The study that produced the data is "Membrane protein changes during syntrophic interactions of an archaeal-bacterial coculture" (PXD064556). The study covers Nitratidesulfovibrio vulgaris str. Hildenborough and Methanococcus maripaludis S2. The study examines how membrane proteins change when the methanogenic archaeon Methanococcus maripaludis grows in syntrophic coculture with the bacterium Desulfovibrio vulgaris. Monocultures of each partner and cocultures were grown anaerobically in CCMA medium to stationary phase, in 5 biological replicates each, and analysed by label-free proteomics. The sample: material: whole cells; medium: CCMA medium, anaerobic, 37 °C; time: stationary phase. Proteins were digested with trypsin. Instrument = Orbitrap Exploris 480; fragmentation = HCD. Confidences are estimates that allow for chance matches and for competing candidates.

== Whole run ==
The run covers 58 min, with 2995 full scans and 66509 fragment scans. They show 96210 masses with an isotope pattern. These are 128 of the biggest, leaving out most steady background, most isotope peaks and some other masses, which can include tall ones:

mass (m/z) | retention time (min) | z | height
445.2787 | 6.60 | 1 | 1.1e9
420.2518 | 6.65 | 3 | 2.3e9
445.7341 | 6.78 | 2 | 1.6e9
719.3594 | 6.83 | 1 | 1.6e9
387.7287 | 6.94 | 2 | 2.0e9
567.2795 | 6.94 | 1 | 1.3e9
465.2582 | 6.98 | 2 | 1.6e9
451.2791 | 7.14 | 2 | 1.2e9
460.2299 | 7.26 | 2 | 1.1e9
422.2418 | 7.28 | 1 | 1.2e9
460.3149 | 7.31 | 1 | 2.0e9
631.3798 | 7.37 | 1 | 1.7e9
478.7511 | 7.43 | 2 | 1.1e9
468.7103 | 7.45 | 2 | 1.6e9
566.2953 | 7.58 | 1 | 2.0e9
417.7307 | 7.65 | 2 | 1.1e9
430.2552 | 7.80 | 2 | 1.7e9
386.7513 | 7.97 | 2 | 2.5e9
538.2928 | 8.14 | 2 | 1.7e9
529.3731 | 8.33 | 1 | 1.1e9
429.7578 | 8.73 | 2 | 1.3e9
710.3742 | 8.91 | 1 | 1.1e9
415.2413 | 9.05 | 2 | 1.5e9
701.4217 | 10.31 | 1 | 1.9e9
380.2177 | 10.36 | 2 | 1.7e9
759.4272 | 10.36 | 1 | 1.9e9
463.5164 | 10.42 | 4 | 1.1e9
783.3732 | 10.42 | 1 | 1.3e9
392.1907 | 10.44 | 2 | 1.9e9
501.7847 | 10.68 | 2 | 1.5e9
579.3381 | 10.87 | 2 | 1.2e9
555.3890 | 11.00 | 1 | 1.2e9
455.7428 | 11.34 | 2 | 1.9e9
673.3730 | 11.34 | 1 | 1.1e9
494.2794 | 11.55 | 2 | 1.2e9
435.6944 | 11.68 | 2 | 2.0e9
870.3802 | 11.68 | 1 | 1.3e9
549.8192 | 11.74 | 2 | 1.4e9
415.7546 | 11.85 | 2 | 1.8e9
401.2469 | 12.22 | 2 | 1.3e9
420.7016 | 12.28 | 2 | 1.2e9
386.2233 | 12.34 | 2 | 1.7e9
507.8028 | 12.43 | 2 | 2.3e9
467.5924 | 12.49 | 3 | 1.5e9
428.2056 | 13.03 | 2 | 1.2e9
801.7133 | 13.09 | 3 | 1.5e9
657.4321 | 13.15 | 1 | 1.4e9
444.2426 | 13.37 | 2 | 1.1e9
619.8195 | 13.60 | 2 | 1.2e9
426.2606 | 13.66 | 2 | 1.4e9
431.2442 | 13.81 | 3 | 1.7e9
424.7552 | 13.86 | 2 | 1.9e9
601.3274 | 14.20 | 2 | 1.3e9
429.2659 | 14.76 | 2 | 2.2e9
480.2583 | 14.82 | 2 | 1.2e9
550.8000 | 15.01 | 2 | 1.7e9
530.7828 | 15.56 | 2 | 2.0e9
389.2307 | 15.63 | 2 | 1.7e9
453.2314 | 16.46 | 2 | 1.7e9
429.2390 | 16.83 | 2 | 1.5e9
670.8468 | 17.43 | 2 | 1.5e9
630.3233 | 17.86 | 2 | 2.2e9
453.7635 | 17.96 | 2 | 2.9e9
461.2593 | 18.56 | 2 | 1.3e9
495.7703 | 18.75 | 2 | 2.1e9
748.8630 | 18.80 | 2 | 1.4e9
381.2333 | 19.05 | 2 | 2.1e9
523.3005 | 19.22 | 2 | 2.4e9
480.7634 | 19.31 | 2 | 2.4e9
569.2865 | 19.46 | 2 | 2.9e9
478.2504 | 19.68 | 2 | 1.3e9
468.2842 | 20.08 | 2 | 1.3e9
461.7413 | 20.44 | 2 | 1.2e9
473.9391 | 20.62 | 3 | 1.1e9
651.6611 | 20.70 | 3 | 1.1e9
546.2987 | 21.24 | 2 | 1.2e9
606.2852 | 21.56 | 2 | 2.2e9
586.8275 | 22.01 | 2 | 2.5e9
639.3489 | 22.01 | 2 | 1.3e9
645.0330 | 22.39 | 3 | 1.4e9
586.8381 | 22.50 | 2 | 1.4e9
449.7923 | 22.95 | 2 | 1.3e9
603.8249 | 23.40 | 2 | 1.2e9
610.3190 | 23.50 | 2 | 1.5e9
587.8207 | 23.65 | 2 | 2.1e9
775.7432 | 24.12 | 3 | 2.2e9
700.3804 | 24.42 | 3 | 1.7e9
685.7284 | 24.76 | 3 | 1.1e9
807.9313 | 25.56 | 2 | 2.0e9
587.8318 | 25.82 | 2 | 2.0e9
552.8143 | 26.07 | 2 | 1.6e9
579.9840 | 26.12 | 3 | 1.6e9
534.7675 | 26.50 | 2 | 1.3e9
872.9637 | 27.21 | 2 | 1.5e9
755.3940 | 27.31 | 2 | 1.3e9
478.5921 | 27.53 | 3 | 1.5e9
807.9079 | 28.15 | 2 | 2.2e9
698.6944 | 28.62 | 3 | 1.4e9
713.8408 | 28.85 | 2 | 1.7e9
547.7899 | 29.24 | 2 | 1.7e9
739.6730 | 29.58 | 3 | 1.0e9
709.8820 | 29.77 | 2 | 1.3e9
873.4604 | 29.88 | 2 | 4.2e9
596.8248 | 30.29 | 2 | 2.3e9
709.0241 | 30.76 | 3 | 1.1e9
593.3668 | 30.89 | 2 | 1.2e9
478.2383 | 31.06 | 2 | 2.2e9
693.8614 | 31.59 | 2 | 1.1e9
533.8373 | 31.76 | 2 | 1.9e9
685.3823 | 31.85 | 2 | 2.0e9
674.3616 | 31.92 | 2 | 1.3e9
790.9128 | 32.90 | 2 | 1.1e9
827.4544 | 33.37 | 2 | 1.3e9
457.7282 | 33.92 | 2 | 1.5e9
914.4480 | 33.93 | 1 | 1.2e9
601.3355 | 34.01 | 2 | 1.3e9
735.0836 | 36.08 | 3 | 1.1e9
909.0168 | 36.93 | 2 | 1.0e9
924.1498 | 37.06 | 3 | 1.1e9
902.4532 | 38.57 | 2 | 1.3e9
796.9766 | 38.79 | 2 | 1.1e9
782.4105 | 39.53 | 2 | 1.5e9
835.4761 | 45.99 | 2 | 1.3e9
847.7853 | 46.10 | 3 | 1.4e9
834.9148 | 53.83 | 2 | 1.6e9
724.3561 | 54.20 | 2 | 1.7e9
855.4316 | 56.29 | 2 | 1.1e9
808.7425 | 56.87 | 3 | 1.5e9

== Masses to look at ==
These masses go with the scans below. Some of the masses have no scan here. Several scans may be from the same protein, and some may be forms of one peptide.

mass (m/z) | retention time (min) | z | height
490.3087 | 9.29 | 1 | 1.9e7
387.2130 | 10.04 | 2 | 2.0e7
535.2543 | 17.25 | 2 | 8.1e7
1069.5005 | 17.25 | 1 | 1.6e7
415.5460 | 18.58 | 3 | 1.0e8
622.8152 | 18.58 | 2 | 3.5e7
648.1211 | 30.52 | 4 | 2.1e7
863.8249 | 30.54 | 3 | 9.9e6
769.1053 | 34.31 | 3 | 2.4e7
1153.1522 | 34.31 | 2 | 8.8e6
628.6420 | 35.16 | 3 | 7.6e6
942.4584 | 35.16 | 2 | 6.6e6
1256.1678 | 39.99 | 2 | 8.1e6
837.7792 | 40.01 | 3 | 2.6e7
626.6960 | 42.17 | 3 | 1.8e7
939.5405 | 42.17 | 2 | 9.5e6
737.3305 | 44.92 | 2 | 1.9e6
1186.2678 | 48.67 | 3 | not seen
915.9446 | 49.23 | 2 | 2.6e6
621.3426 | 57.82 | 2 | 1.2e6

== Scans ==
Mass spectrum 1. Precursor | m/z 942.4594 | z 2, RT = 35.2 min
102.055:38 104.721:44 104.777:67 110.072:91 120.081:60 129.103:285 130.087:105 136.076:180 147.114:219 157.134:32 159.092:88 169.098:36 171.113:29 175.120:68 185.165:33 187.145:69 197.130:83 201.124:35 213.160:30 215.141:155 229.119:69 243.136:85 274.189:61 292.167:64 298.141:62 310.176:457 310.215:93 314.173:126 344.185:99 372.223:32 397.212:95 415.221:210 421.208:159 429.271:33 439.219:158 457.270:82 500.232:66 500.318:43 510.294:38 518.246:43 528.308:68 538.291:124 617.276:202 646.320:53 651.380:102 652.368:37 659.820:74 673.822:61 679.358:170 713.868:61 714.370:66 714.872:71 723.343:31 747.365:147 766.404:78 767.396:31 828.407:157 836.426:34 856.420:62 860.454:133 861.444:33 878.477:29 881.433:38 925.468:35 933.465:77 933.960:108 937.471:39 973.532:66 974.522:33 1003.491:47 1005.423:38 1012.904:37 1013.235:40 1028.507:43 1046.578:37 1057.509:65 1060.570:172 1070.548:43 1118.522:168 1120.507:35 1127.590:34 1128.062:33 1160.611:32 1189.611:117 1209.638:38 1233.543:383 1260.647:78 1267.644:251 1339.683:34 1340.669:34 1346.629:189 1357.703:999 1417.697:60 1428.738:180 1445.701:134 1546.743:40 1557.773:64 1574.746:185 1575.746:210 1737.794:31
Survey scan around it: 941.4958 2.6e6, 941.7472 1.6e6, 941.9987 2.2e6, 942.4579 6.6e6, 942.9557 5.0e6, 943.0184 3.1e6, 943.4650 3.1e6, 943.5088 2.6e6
Best hit: LDNDRELFDDIVEYK
Chance of being right: 99%
Peak assignments: 102.06: E immonium; 120.08: F immonium; 129.10: y1-H2O; 130.09: y1-NH3; 136.08: Y immonium; 147.11: y1; 201.12: a2; 229.12: b2; 292.17: y2-H2O; 310.18: y2; 421.21: y3-H2O; 439.22: y3; 538.29: y4; 617.28: b10++; 651.38: y5; 673.82: b11++; 713.87: y11++; 714.37: y11++ isotope; 714.87: y11++ 2nd isotope; 723.34: b12++; 766.40: y6; 828.41: y13++; 856.42: b7; 881.43: y7; 933.47: precursor-H2O++; 933.96: precursor-NH3++; 1003.49: b8; 1028.51: y8; 1118.52: b9; 1233.54: b10; 1346.63: b11; 1417.70: a12; 1445.70: b12; 1546.74: a13; 1574.75: b13; 1575.75: b13 isotope; 1737.79: b14
Looks chimeric with: ITLEAPAESLLTNEEVR (2+), giving 175.12: y1; 215.14: b2; 274.19: y2; 457.27: b4; 528.31: b5; 646.32: y5; 747.37: y6; 860.45: y7; 973.53: y8; 1060.57: y9; 1189.61: y10; 1260.65: y11; 1357.70: y12; 1428.74: y13

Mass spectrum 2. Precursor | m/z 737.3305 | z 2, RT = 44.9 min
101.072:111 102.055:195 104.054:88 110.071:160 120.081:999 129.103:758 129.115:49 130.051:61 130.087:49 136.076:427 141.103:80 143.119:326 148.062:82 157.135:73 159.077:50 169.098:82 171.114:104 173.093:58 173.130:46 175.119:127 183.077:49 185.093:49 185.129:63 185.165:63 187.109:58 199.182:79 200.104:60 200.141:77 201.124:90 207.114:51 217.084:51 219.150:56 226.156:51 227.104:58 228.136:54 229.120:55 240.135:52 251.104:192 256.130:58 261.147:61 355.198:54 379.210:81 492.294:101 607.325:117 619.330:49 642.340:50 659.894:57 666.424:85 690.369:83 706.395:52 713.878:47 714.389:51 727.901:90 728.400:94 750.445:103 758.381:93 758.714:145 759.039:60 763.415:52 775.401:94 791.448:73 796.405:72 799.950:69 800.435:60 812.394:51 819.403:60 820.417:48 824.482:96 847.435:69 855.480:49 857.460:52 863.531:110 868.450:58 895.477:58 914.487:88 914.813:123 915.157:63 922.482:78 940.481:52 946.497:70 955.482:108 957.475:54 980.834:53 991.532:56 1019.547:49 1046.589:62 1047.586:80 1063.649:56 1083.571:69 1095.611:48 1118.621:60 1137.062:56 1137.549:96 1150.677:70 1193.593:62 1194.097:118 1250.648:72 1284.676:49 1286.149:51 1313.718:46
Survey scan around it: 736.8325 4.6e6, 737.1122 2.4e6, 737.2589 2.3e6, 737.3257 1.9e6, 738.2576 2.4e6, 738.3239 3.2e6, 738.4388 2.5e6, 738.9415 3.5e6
Best hit: unassigned

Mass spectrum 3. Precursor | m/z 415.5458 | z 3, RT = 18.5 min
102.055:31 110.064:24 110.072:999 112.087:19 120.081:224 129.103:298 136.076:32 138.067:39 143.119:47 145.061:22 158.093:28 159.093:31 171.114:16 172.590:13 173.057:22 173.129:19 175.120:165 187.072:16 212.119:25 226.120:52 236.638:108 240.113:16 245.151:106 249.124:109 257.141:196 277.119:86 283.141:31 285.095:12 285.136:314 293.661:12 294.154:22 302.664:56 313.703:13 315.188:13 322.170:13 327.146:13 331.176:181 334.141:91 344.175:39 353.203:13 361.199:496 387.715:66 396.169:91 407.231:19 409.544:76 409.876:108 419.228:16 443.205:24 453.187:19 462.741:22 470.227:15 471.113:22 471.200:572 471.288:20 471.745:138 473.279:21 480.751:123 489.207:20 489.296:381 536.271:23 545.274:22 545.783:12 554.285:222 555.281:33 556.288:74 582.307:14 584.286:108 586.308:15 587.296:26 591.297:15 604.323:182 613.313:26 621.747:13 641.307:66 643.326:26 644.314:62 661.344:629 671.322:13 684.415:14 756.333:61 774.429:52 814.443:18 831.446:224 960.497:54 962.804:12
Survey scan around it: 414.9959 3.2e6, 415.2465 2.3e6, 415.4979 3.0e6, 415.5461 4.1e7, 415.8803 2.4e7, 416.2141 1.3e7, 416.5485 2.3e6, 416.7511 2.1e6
Best hit: HFEGLGDKWR
Chance of being right: 99%
Peak assignments: 102.06: E immonium; 110.07: H immonium; 112.09: R-NH3 immonium; 120.08: F immonium; 143.12: int(GL-CO); 145.06: int(GD-CO); 158.09: y1-NH3; 159.09: W immonium; 171.11: int(GL); 172.59: y2-NH3++; 173.06: int(GD); 175.12: y1; 187.07: int(EG); 236.64: y3-NH3++; 245.15: y3++; 249.12: int(FE-CO); 257.14: a2; 277.12: int(FE); 285.14: b2; 293.66: y4-H2O++; 294.15: y4-NH3++; 302.66: y4++; 322.17: y5-H2O++; 331.18: y5++; 334.14: int(FEG); 344.18: y2-NH3; 361.20: y2; 387.72: y6++; 396.17: b3-H2O; 409.54: precursor-H2O+++; 409.88: precursor-H2O+++ isotope; 443.21: a4; 453.19: b4-H2O; 471.20: b4; 471.75: y8-H2O++; 480.75: y8++; 489.30: y3; 545.27: y9-H2O++; 554.29: y9++; 556.29: a5; 584.29: b5; 586.31: y4-H2O; 587.30: y4-NH3; 604.32: y4; 613.31: a6; 641.31: b6; 644.31: y5-NH3; 661.34: y5; 756.33: b7; 774.43: y6; 831.45: y7; 960.50: y8

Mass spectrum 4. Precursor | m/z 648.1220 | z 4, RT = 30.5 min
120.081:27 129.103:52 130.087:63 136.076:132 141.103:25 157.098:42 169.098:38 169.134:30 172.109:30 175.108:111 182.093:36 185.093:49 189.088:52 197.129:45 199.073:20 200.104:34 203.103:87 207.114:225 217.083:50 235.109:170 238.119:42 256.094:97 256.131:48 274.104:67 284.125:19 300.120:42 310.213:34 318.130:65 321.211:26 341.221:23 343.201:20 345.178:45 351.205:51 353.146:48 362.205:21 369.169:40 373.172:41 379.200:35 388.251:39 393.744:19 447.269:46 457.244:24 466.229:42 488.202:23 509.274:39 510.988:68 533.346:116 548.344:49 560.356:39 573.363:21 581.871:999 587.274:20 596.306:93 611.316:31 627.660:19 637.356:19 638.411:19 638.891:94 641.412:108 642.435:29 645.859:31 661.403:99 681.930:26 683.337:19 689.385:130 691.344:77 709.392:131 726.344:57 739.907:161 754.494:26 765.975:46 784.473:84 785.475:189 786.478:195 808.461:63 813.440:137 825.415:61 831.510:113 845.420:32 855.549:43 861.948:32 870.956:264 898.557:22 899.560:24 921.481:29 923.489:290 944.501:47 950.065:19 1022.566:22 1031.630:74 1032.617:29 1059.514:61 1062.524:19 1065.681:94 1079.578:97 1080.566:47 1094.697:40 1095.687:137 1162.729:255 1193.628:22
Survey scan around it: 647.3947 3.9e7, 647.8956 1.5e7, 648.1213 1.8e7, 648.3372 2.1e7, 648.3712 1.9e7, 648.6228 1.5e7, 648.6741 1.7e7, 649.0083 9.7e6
Best hit: AYVDKNPGVDPASIPPLTLPLKGAR
Chance of being right: 99%
Peak assignments: 136.08: Y immonium; 207.11: a2; 235.11: b2; 238.12: int(PAS-H2O); 256.13: int(PAS); 284.13: int(DPA); 321.21: y6++; 343.20: int(VDK); 388.25: y11+++; 457.24: int(VDKN); 466.23: int(PGVDP); 510.99: y15+++; 533.35: y10++; 573.36: y11-NH3++; 581.87: y11++; 638.41: y12++; 641.41: y6; 681.93: y13++; 691.34: b6; 754.49: y7; 765.98: y15++; 845.42: b8; 855.55: y8; 944.50: b9; 950.07: y19++; 1059.51: b10; 1065.68: y10; 1162.73: y11
Looks chimeric with: TTDFTSQMSLGITLSGRK (3+), giving 203.10: b2; 318.13: b3; 447.27: y4; 560.36: y5; 661.40: y6; 831.51: y8; 1031.63: y10

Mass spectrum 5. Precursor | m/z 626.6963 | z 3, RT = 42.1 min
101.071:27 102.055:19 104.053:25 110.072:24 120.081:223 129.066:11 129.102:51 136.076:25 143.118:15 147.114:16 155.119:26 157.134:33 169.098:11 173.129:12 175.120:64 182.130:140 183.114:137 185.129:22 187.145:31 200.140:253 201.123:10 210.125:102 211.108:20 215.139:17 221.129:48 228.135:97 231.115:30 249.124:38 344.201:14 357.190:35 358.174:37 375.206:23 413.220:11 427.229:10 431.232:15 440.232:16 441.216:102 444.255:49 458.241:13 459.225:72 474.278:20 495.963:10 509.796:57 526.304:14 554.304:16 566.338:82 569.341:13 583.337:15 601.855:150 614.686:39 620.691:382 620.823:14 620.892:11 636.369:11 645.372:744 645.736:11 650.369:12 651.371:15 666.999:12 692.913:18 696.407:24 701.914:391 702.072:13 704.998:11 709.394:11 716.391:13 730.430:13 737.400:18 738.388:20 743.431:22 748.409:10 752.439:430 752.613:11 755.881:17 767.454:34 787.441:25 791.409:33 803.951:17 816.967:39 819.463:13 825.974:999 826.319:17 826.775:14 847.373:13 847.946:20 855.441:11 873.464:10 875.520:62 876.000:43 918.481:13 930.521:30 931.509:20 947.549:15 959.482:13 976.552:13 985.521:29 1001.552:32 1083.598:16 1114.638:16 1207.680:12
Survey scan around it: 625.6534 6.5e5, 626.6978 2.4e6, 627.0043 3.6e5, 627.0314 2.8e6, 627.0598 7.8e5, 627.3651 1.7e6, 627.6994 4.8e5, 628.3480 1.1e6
Best hit: QVFTLSALAYALRPATR
Chance of being right: 99%
Peak assignments: 101.07: a1; 120.08: F immonium; 136.08: Y immonium; 157.13: int(AL-CO); 169.10: int(PA); 173.13: int(LS-CO); 175.12: y1; 183.11: int(LS-H2O); 185.13: int(AL); 187.15: int(TL-CO); 200.14: a2; 201.12: int(LS); 210.13: b2-H2O; 211.11: b2-NH3; 215.14: int(TL); 221.13: int(FT-CO); 228.14: b2; 231.12: int(FT-H2O); 249.12: int(FT); 357.19: b3-H2O; 358.17: b3-NH3; 375.21: b3; 427.23: y4-NH3; 444.26: y4; 458.24: b4-H2O; 459.23: b4-NH3; 474.28: y8++; 509.80: y9++; 566.34: y10++; 583.34: y5-NH3; 601.86: y11++; 620.69: precursor-H2O+++; 636.37: y12-H2O++; 645.37: y12++; 692.91: y13-H2O++; 701.91: y13++; 709.39: b13-NH3++; 743.43: y14-H2O++; 752.44: y14++; 767.45: y7-NH3; 816.97: y15-H2O++; 825.97: y15++; 930.52: y8-NH3; 947.55: y8; 1001.55: y9-NH3; 1114.64: y10-NH3

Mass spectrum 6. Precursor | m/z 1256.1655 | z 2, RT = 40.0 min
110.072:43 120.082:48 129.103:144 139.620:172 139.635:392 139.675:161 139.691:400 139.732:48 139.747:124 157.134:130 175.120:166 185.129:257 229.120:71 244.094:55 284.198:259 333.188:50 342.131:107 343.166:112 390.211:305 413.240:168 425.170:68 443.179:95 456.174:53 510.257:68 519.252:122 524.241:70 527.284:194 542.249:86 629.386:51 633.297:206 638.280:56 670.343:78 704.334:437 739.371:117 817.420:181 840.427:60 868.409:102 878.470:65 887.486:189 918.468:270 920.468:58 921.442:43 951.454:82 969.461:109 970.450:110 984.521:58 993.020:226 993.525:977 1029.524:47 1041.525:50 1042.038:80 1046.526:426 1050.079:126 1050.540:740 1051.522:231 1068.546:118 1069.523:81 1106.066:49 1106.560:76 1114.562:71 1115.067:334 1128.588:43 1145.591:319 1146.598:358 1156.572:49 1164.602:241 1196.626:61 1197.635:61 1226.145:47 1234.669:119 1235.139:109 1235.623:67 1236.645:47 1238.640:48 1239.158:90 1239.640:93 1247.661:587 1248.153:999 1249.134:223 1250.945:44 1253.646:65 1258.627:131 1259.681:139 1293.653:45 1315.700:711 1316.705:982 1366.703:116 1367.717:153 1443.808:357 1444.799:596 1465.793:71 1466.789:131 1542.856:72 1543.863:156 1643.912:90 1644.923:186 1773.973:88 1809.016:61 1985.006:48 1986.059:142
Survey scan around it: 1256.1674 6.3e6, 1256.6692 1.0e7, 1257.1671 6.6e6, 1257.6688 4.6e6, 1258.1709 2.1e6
Best hit: ALVENPDETVKGLVQTIANEGGTR
Chance of being right: 99%
Peak assignments: 157.13: a2; 175.12: y1; 185.13: b2; 244.09: int(EGG); 284.20: b3; 333.19: y3; 342.13: int(PDE); 390.21: y4; 413.24: b4; 443.18: int(PDET); 456.17: int(ENPD); 510.26: b5-NH3; 519.25: y5; 527.28: b5; 542.25: int(PDETV); 633.30: y6; 670.34: int(PDETVK); 704.33: y7; 739.37: b7; 817.42: y8; 868.41: b8; 878.47: y17-NH3++; 918.47: y9; 951.45: b9-H2O; 969.46: b9; 993.02: y19++; 1041.53: y20-NH3++; 1046.53: y10; 1114.56: y21++; 1145.59: y11; 1146.60: y11 isotope; 1196.63: b11; 1197.64: b11 isotope; 1235.62: b12-H2O; 1247.66: precursor-NH3++; 1248.15: precursor-NH3++ isotope; 1253.65: b12; 1315.70: y13; 1316.71: y13 isotope; 1443.81: y14; 1465.79: b14; 1542.86: y15; 1643.91: y16

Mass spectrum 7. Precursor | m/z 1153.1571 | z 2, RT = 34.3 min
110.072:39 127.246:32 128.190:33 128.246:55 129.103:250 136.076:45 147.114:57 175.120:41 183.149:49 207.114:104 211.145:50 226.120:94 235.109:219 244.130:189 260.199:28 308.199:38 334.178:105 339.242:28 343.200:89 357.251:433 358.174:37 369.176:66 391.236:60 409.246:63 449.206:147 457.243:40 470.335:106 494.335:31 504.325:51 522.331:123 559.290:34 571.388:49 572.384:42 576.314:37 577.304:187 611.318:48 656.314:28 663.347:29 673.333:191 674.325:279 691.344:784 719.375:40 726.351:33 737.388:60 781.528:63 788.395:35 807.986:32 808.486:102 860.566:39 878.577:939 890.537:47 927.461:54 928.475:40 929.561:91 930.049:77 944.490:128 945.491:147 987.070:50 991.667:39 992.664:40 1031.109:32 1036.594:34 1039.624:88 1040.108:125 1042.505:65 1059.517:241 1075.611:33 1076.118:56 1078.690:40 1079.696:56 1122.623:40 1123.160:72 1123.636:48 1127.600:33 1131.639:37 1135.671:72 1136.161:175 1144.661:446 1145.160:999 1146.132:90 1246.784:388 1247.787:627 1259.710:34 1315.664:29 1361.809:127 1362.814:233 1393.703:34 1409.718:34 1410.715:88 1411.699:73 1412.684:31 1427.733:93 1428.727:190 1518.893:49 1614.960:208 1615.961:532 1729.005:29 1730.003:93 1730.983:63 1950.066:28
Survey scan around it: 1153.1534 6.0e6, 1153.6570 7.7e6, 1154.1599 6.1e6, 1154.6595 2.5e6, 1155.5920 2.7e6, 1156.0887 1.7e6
Relative to scan 4, this peptide measures about 284.16 Da lighter. Shared peaks include scan 4's b2, b6, b9 and b10. Moved by the same mass: scan 4's y6 to 357.25 (y3 here), y7 to 470.34 (y4 here), y8 to 571.39 (y5 here), y10 to 781.53 (y7 here), y11 to 878.58 (y8 here).
Best hit: AYVDKNPGVDPASIPPLTLPLK
Chance of being right: 99%
Peak assignments: 129.10: y1-H2O; 136.08: Y immonium; 147.11: y1; 183.15: int(IP-CO); 207.11: a2; 211.15: int(IP); 235.11: b2; 244.13: int(DK); 260.20: y2; 308.20: int(IPP); 334.18: b3; 339.24: y3-H2O; 343.20: int(VDK); 357.25: y3; 358.17: int(DKN); 369.18: int(PGVD); 409.25: int(PPLT); 449.21: b4; 457.24: int(VDKN); 470.34: y4; 522.33: int(PPLTL); 559.29: b5-H2O; 571.39: y5; 577.30: b5; 663.35: a6; 673.33: b6-H2O; 674.33: b6-NH3; 691.34: b6; 781.53: y7; 788.40: b7; 807.99: y16++; 860.57: y8-H2O; 878.58: y8; 927.46: b9-NH3; 944.49: b9; 945.49: b9 isotope; 991.67: y9; 992.66: y9 isotope; 1059.52: b10; 1078.69: y10; 1246.78: y12; 1361.81: y13; 1409.72: b14-H2O; 1410.72: b14-NH3; 1427.73: b14; 1614.96: y16; 1729.01: y17

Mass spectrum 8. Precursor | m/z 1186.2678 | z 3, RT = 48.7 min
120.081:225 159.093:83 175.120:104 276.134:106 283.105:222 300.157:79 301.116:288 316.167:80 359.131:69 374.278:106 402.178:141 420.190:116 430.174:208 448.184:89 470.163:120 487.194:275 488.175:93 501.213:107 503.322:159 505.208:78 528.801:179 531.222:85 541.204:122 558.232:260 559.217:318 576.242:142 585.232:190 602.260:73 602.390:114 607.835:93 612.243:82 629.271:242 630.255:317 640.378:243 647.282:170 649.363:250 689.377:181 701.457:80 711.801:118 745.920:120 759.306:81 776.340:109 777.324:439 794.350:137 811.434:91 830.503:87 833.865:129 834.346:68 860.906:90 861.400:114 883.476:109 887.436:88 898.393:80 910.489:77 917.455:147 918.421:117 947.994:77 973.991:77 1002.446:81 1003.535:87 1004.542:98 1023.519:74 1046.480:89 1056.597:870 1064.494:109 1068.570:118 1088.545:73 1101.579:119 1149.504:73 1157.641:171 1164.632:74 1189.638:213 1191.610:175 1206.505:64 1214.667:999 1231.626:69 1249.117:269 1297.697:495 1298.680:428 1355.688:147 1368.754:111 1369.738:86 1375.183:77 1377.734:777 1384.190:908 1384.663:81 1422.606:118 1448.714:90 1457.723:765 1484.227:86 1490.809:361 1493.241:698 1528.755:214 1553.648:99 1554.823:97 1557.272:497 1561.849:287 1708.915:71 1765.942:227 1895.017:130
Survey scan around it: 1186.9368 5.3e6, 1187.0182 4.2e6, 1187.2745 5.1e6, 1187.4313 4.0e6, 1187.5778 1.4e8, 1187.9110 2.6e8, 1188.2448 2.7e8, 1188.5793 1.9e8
Best hit: unassigned

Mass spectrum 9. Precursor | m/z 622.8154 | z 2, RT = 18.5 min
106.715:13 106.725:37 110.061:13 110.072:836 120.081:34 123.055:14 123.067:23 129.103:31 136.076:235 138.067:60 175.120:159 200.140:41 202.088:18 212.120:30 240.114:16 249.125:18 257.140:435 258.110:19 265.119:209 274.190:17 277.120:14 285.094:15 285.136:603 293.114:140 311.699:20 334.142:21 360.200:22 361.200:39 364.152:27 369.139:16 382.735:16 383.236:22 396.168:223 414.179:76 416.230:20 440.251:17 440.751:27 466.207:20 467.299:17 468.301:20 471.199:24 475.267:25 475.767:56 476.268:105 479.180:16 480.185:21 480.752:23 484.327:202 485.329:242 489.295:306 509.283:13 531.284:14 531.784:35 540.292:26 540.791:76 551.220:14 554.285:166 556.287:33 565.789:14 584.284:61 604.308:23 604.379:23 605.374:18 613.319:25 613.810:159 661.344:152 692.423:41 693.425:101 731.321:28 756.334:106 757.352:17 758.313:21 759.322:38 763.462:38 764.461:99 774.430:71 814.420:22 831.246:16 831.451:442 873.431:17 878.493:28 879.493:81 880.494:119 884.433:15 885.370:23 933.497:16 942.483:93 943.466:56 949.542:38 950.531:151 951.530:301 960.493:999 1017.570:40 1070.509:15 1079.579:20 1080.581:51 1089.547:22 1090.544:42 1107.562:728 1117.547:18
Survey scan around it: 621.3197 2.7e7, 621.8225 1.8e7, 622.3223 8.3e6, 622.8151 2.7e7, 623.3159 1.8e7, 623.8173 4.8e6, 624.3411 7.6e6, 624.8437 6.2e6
The same neutral mass as scan 3, in a different charge state and at about the same time. The peaks in common include scan 3's y2, y3, y5, y6, y7, y8, y8++ and y9++.
Best hit: HFEGLGDKWR
Chance of being right: 99%
Peak assignments: 110.07: H immonium; 120.08: F immonium; 175.12: y1; 249.13: int(FE-CO); 257.14: a2; 277.12: int(FE); 285.14: b2; 334.14: int(FEG); 361.20: y2; 396.17: b3-H2O; 414.18: b3; 416.23: y7++; 471.20: b4; 480.75: y8++; 489.30: y3; 554.29: y9++; 556.29: a5; 584.28: b5; 613.81: precursor-H2O++; 661.34: y5; 756.33: b7; 774.43: y6; 814.42: y7-NH3; 831.45: y7; 884.43: b8; 942.48: y8-H2O; 943.47: y8-NH3; 960.49: y8; 1070.51: b9; 1089.55: y9-H2O; 1090.54: y9-NH3; 1107.56: y9

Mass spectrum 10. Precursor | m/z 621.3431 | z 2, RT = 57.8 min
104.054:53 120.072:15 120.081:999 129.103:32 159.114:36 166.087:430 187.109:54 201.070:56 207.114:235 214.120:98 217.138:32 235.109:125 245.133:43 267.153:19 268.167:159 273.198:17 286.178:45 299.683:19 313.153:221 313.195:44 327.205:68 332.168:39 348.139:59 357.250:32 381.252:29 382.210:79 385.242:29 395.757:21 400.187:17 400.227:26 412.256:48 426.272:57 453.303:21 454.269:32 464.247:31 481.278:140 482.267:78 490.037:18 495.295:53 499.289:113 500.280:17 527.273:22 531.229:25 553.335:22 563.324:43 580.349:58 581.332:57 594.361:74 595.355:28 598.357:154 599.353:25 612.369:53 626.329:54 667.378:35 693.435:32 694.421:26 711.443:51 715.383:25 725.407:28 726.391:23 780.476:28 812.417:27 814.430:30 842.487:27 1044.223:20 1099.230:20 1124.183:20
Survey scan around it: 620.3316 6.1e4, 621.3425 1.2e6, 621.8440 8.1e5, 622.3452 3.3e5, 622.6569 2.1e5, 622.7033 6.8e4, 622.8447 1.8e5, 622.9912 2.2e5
Best hit: VSVVNVLMSFF
Chance of being right: 90%
Peak assignments: 104.05: M immonium; 120.08: F immonium; 159.11: a2; 166.09: y1; 187.11: b2; 207.11: int(SF-CO); 214.12: int(VN); 217.14: int(LM-CO); 235.11: int(SF); 245.13: int(LM); 268.17: b3-H2O; 286.18: b3; 313.15: y2; 327.21: int(NVL); 357.25: a4; 385.24: b4; 400.19: y3; 412.26: int(VVNV); 426.27: int(VNVL); 481.28: b5-H2O; 482.27: b5-NH3; 499.29: b5; 531.23: y4; 580.35: b6-H2O; 581.33: b6-NH3; 598.36: b6; 693.44: b7-H2O; 694.42: b7-NH3; 711.44: b7; 842.49: b8

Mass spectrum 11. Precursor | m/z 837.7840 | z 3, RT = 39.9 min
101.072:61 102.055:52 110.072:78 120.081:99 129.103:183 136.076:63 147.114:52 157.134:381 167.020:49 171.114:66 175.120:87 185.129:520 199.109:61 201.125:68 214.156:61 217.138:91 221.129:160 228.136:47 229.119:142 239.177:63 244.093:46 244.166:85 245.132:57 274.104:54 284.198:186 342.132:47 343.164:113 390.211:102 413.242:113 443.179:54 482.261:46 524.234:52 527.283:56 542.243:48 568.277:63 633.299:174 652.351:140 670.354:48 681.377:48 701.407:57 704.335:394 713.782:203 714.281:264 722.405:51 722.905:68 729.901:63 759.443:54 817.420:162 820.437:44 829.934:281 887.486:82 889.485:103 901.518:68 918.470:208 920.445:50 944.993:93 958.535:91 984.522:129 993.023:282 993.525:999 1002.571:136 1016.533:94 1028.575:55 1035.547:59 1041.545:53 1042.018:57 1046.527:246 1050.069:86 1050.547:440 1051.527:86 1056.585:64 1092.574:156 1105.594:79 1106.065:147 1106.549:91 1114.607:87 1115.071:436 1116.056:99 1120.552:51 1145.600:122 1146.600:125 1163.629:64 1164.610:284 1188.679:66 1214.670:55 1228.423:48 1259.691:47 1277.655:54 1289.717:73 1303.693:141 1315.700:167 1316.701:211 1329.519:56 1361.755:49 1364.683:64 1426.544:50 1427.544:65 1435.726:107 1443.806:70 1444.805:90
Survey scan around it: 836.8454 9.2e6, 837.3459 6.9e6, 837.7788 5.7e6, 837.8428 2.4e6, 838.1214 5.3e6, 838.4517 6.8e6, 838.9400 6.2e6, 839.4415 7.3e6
The same neutral mass as scan 6, in a different charge state and at about the same time. Recurring here: that scan's y7, y8, y9, y10, y11, y13, y14 and y19++.
Best hit: ALVENPDETVKGLVQTIANEGGTR
Chance of being right: 90%
Peak assignments: 101.07: Q immonium; 102.06: E immonium; 157.13: a2; 175.12: y1; 185.13: b2; 244.09: int(EGG); 284.20: b3; 342.13: int(PDE); 343.16: int(VEN); 390.21: y4; 413.24: b4; 443.18: int(PDET); 527.28: b5; 633.30: y6; 704.34: y7; 722.41: y14++; 722.91: y14++ isotope; 817.42: y8; 918.47: y9; 993.02: y19++; 1046.53: y10; 1145.60: y11; 1146.60: y11 isotope; 1315.70: y13; 1316.70: y13 isotope; 1443.81: y14; 1444.81: y14 isotope

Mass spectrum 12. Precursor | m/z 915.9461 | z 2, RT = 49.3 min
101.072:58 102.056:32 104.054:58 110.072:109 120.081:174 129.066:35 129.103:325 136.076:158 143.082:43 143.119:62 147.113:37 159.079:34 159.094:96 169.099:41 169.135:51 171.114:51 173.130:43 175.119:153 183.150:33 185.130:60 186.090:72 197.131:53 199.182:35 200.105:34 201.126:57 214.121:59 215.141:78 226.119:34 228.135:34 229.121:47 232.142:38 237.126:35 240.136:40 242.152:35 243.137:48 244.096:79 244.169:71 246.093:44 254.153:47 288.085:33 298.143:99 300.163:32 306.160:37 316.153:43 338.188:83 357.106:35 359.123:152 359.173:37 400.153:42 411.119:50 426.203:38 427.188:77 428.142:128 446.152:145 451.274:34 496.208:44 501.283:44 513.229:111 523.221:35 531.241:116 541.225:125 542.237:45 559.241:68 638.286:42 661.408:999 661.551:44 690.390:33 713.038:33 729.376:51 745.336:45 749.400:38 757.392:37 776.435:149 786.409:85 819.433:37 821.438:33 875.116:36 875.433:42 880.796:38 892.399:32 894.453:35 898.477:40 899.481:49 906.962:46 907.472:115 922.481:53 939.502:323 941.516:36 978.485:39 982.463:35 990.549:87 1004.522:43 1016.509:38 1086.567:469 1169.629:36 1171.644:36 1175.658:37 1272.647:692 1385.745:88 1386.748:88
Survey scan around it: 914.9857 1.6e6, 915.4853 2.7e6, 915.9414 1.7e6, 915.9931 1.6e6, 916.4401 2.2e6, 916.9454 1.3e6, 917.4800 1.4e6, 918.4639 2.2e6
Best hit: AGDDSIWFYDPLLYR
Chance of being right: 99%
Peak assignments: 101.07: a2; 120.08: F immonium; 129.07: b2; 136.08: Y immonium; 159.09: W immonium; 173.13: int(SI-CO); 175.12: y1; 201.13: int(SI); 244.10: b3; 288.09: int(GDD); 298.14: int(DSI-H2O); 316.15: int(DSI); 338.19: y2; 359.12: b4; 428.14: b5-H2O; 446.15: b5; 451.27: y3; 523.22: int(FYDP); 541.23: b6-H2O; 559.24: b6; 661.41: y5; 745.34: b7; 776.44: y6; 892.40: b8; 922.48: y7-NH3; 939.50: y7; 1086.57: y8; 1272.65: y9; 1385.75: y10; 1386.75: y10 isotope

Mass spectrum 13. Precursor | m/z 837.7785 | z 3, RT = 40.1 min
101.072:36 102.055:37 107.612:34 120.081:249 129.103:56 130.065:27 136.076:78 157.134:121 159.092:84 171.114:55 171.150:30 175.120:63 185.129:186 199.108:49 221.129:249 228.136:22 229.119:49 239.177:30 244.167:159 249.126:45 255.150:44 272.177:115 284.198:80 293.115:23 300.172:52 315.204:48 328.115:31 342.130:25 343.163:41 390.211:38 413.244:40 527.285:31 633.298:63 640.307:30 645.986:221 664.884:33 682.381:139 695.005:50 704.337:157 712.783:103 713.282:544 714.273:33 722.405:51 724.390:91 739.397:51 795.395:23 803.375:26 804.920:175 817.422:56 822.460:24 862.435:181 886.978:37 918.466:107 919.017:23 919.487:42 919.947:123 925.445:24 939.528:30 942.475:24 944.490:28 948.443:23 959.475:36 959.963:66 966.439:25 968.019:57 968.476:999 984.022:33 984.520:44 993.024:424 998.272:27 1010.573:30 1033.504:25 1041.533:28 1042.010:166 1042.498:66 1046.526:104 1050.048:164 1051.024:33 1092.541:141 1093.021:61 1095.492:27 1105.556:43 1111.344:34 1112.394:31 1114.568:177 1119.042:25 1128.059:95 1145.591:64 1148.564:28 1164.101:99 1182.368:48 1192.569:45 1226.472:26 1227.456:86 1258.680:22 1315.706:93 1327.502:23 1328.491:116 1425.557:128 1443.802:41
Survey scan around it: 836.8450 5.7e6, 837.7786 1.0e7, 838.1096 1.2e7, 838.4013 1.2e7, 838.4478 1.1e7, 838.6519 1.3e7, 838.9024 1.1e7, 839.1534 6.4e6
The same neutral mass as scan 6, in a different charge state and at about the same time. Shared peaks include that scan's y8, y9, y10, y11, y13, y14, y19++ and y21++.
Best hit: ALVENPDETVKGLVQTIANEGGTR
Chance of being right: 99%
Peak assignments: 101.07: Q immonium; 102.06: E immonium; 157.13: a2; 175.12: y1; 185.13: b2; 284.20: b3; 342.13: int(PDE); 343.16: int(VEN); 390.21: y4; 413.24: b4; 527.29: b5; 633.30: y6; 704.34: y7; 722.41: y14++; 724.39: b14-H2O++; 817.42: y8; 822.46: y16++; 886.98: y17++; 918.47: y9; 944.49: y18++; 984.02: y19-H2O++; 984.52: y19-NH3++; 993.02: y19++; 1041.53: y20-NH3++; 1046.53: y10; 1050.05: y20++; 1105.56: y21-H2O++; 1114.57: y21++; 1145.59: y11; 1164.10: y22++; 1258.68: y12; 1315.71: y13; 1443.80: y14

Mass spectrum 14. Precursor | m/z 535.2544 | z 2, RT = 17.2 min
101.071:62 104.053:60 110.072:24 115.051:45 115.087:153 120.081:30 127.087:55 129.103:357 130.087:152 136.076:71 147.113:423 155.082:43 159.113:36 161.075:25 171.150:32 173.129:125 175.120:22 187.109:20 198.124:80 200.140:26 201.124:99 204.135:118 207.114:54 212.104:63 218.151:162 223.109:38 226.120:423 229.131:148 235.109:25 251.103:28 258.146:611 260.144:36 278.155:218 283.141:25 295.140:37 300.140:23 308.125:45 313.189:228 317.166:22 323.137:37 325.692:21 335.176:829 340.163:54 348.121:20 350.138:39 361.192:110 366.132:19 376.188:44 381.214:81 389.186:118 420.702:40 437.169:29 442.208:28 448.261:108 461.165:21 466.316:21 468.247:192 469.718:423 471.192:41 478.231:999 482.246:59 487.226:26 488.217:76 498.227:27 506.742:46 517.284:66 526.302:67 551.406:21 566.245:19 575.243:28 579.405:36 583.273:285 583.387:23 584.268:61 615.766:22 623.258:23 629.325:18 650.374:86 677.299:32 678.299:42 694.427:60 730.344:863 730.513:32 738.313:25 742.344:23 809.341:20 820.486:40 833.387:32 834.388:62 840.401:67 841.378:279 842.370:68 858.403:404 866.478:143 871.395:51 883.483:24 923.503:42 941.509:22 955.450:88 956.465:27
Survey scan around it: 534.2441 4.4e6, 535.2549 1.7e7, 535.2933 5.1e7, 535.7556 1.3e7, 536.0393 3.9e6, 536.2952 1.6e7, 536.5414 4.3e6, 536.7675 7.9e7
Best hit: GGPQFDSYAK
Chance of being right: 99%
Peak assignments: 101.07: Q immonium; 115.05: b2; 120.08: F immonium; 127.09: int(GP-CO); 129.10: y1-H2O; 130.09: y1-NH3; 136.08: Y immonium; 147.11: y1; 155.08: int(GP); 198.12: int(PQ-CO); 200.14: y2-H2O; 201.12: y2-NH3; 207.11: int(YA-CO); 212.10: b3; 218.15: y2; 223.11: int(SY-CO); 226.12: int(PQ); 235.11: int(YA); 251.10: int(SY); 283.14: int(GPQ); 323.14: b4-NH3; 340.16: b4; 348.12: int(DSY-H2O); 350.14: int(FDS); 366.13: int(DSY); 381.21: y3; 420.70: y7-H2O++; 437.17: int(DSYA); 468.25: y4; 469.72: y8-NH3++; 478.23: y8++; 488.22: int(PQFD); 498.23: y9-NH3++; 506.74: y9++; 566.25: y5-NH3; 583.27: y5; 730.34: y6; 738.31: int(PQFDSY); 841.38: y7-NH3; 858.40: y7; 955.45: y8

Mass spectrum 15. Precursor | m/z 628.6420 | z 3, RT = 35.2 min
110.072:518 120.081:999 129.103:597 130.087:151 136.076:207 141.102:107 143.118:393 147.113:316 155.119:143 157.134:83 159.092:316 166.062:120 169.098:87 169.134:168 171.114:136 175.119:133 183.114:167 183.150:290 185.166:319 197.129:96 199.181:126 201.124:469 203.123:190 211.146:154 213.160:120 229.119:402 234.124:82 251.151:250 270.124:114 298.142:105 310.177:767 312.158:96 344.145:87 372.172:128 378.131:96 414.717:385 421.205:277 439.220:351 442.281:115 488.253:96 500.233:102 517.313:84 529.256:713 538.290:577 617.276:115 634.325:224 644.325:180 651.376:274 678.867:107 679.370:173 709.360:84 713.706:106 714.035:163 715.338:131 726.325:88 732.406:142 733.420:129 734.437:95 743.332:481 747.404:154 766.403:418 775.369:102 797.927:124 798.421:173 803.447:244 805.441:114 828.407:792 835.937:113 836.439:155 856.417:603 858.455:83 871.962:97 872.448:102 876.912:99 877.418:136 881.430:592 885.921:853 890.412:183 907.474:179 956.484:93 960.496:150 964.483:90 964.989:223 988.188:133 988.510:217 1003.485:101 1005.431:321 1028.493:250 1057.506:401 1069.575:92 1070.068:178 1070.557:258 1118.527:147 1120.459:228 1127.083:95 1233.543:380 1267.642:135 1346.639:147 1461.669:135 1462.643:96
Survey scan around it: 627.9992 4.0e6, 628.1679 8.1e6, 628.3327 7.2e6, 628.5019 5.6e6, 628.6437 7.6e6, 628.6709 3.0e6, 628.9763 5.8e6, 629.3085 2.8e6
Same neutral mass as scan 1, in a different charge state and at about the same time. Recurring here: that scan's y2, y3, y4, y5, y6, y7, y8 and y13++.
Best hit: LDNDRELFDDIVEYK
Chance of being right: 99%
Peak assignments: 120.08: F immonium; 129.10: y1-H2O; 130.09: y1-NH3; 136.08: Y immonium; 147.11: y1; 185.17: int(IV-CO); 201.12: a2; 213.16: int(IV); 229.12: b2; 310.18: y2; 344.15: int(DDI); 372.17: b6++; 378.13: int(FDD); 421.21: y3-H2O; 439.22: y3; 538.29: y4; 617.28: b10++; 651.38: y5; 715.34: a6; 743.33: b6; 766.40: y6; 828.41: y13++; 856.42: b7; 876.91: y14-H2O++; 877.42: y14-H2O++ isotope; 881.43: y7; 885.92: y14++; 1003.49: b8; 1028.49: y8; 1118.53: b9; 1233.54: b10; 1346.64: b11
Looks chimeric with: VMWTVPLPGQMGFHQR (3+), giving 175.12: y1; 644.33: y5; 775.37: y6; 1057.51: y9; 1267.64: y11

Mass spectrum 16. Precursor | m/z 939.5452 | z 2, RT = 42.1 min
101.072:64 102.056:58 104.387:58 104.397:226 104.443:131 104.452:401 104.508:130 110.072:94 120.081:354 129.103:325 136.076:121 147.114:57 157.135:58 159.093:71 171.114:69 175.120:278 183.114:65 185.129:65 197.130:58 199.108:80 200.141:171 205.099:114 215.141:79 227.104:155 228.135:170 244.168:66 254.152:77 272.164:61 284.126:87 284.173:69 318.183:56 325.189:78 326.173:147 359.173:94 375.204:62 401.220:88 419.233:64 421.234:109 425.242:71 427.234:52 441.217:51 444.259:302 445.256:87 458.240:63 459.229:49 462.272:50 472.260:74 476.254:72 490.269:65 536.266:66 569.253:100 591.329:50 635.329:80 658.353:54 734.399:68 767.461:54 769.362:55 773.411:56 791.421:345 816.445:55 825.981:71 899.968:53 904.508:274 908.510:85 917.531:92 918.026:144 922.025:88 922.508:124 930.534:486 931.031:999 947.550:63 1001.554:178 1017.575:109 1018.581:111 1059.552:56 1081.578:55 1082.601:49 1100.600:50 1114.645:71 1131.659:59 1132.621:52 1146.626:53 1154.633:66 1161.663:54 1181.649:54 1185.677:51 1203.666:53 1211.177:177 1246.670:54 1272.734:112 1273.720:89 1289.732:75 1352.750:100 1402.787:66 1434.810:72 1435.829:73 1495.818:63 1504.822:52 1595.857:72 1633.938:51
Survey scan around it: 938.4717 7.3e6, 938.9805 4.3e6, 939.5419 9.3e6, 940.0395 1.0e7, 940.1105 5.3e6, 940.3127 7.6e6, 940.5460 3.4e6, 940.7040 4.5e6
The same neutral mass as scan 5, in a different charge state and at about the same time. The peaks in common include scan 5's b2, b3, y1, y4, y8 and y15++.
Best hit: QVFTLSALAYALRPATR
Chance of being right: 98%
Peak assignments: 101.07: a1; 120.08: F immonium; 136.08: Y immonium; 175.12: y1; 200.14: a2; 228.14: b2; 254.15: int(LSA-H2O); 272.16: int(LSA); 375.20: b3; 419.23: int(ALAY); 427.23: y4-NH3; 444.26: y4; 458.24: b4-H2O; 459.23: b4-NH3; 476.25: b4; 658.35: b6-H2O; 767.46: y7-NH3; 825.98: y15++; 930.53: precursor-H2O++; 931.03: precursor-NH3++; 947.55: y8; 1001.55: y9-NH3; 1018.58: y9; 1114.65: y10-NH3; 1131.66: y10; 1185.68: y11-NH3; 1289.73: y12; 1434.81: b13; 1633.94: y15-NH3

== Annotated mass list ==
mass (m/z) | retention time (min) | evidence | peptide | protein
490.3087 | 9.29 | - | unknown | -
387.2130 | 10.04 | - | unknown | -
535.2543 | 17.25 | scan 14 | GGPQFDSYAK | Uncharacterized protein (Q72ER8)
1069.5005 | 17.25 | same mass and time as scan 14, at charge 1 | GGPQFDSYAK | Uncharacterized protein (Q72ER8)
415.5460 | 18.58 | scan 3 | HFEGLGDKWR | Uncharacterized protein (Q72ER8)
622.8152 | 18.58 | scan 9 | HFEGLGDKWR | Uncharacterized protein (Q72ER8)
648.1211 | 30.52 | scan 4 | AYVDKNPGVDPASIPPLTLPLKGAR | Uncharacterized protein (Q72ER8)
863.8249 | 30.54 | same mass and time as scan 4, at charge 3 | AYVDKNPGVDPASIPPLTLPLKGAR | Uncharacterized protein (Q72ER8)
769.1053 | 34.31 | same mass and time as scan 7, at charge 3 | AYVDKNPGVDPASIPPLTLPLK | Uncharacterized protein (Q72ER8)
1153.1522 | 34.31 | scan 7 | AYVDKNPGVDPASIPPLTLPLK | Uncharacterized protein (Q72ER8)
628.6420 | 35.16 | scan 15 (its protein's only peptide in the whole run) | LDNDRELFDDIVEYK | rpo10 (rests on one peptide)
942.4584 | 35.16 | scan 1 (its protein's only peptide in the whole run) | LDNDRELFDDIVEYK | rpo10 (rests on one peptide)
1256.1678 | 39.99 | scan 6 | ALVENPDETVKGLVQTIANEGGTR | Uncharacterized protein (Q72ER8)
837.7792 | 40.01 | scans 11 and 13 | ALVENPDETVKGLVQTIANEGGTR | Uncharacterized protein (Q72ER8)
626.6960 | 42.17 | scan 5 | QVFTLSALAYALRPATR | Uncharacterized protein (Q72ER8)
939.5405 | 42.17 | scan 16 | QVFTLSALAYALRPATR | Uncharacterized protein (Q72ER8)
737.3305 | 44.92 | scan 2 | unknown | -
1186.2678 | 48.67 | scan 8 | unknown | -
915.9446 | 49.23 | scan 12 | AGDDSIWFYDPLLYR | Uncharacterized protein (Q72ER8)
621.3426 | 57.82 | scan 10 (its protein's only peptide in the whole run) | VSVVNVLMSFF | Uncharacterized protein (Q6M0F8) (rests on one peptide)

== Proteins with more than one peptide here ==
- Scans 3, 4, 5, 6, 7, 9, 11, 12, 13, 14 and 16: 7 peptides of Uncharacterized protein (DVU_0501, Q72ER8, Nitratidesulfovibrio vulgaris). These scans cover residues 4-37, 112-126, 137-153 and 160-194 of its 273 residues.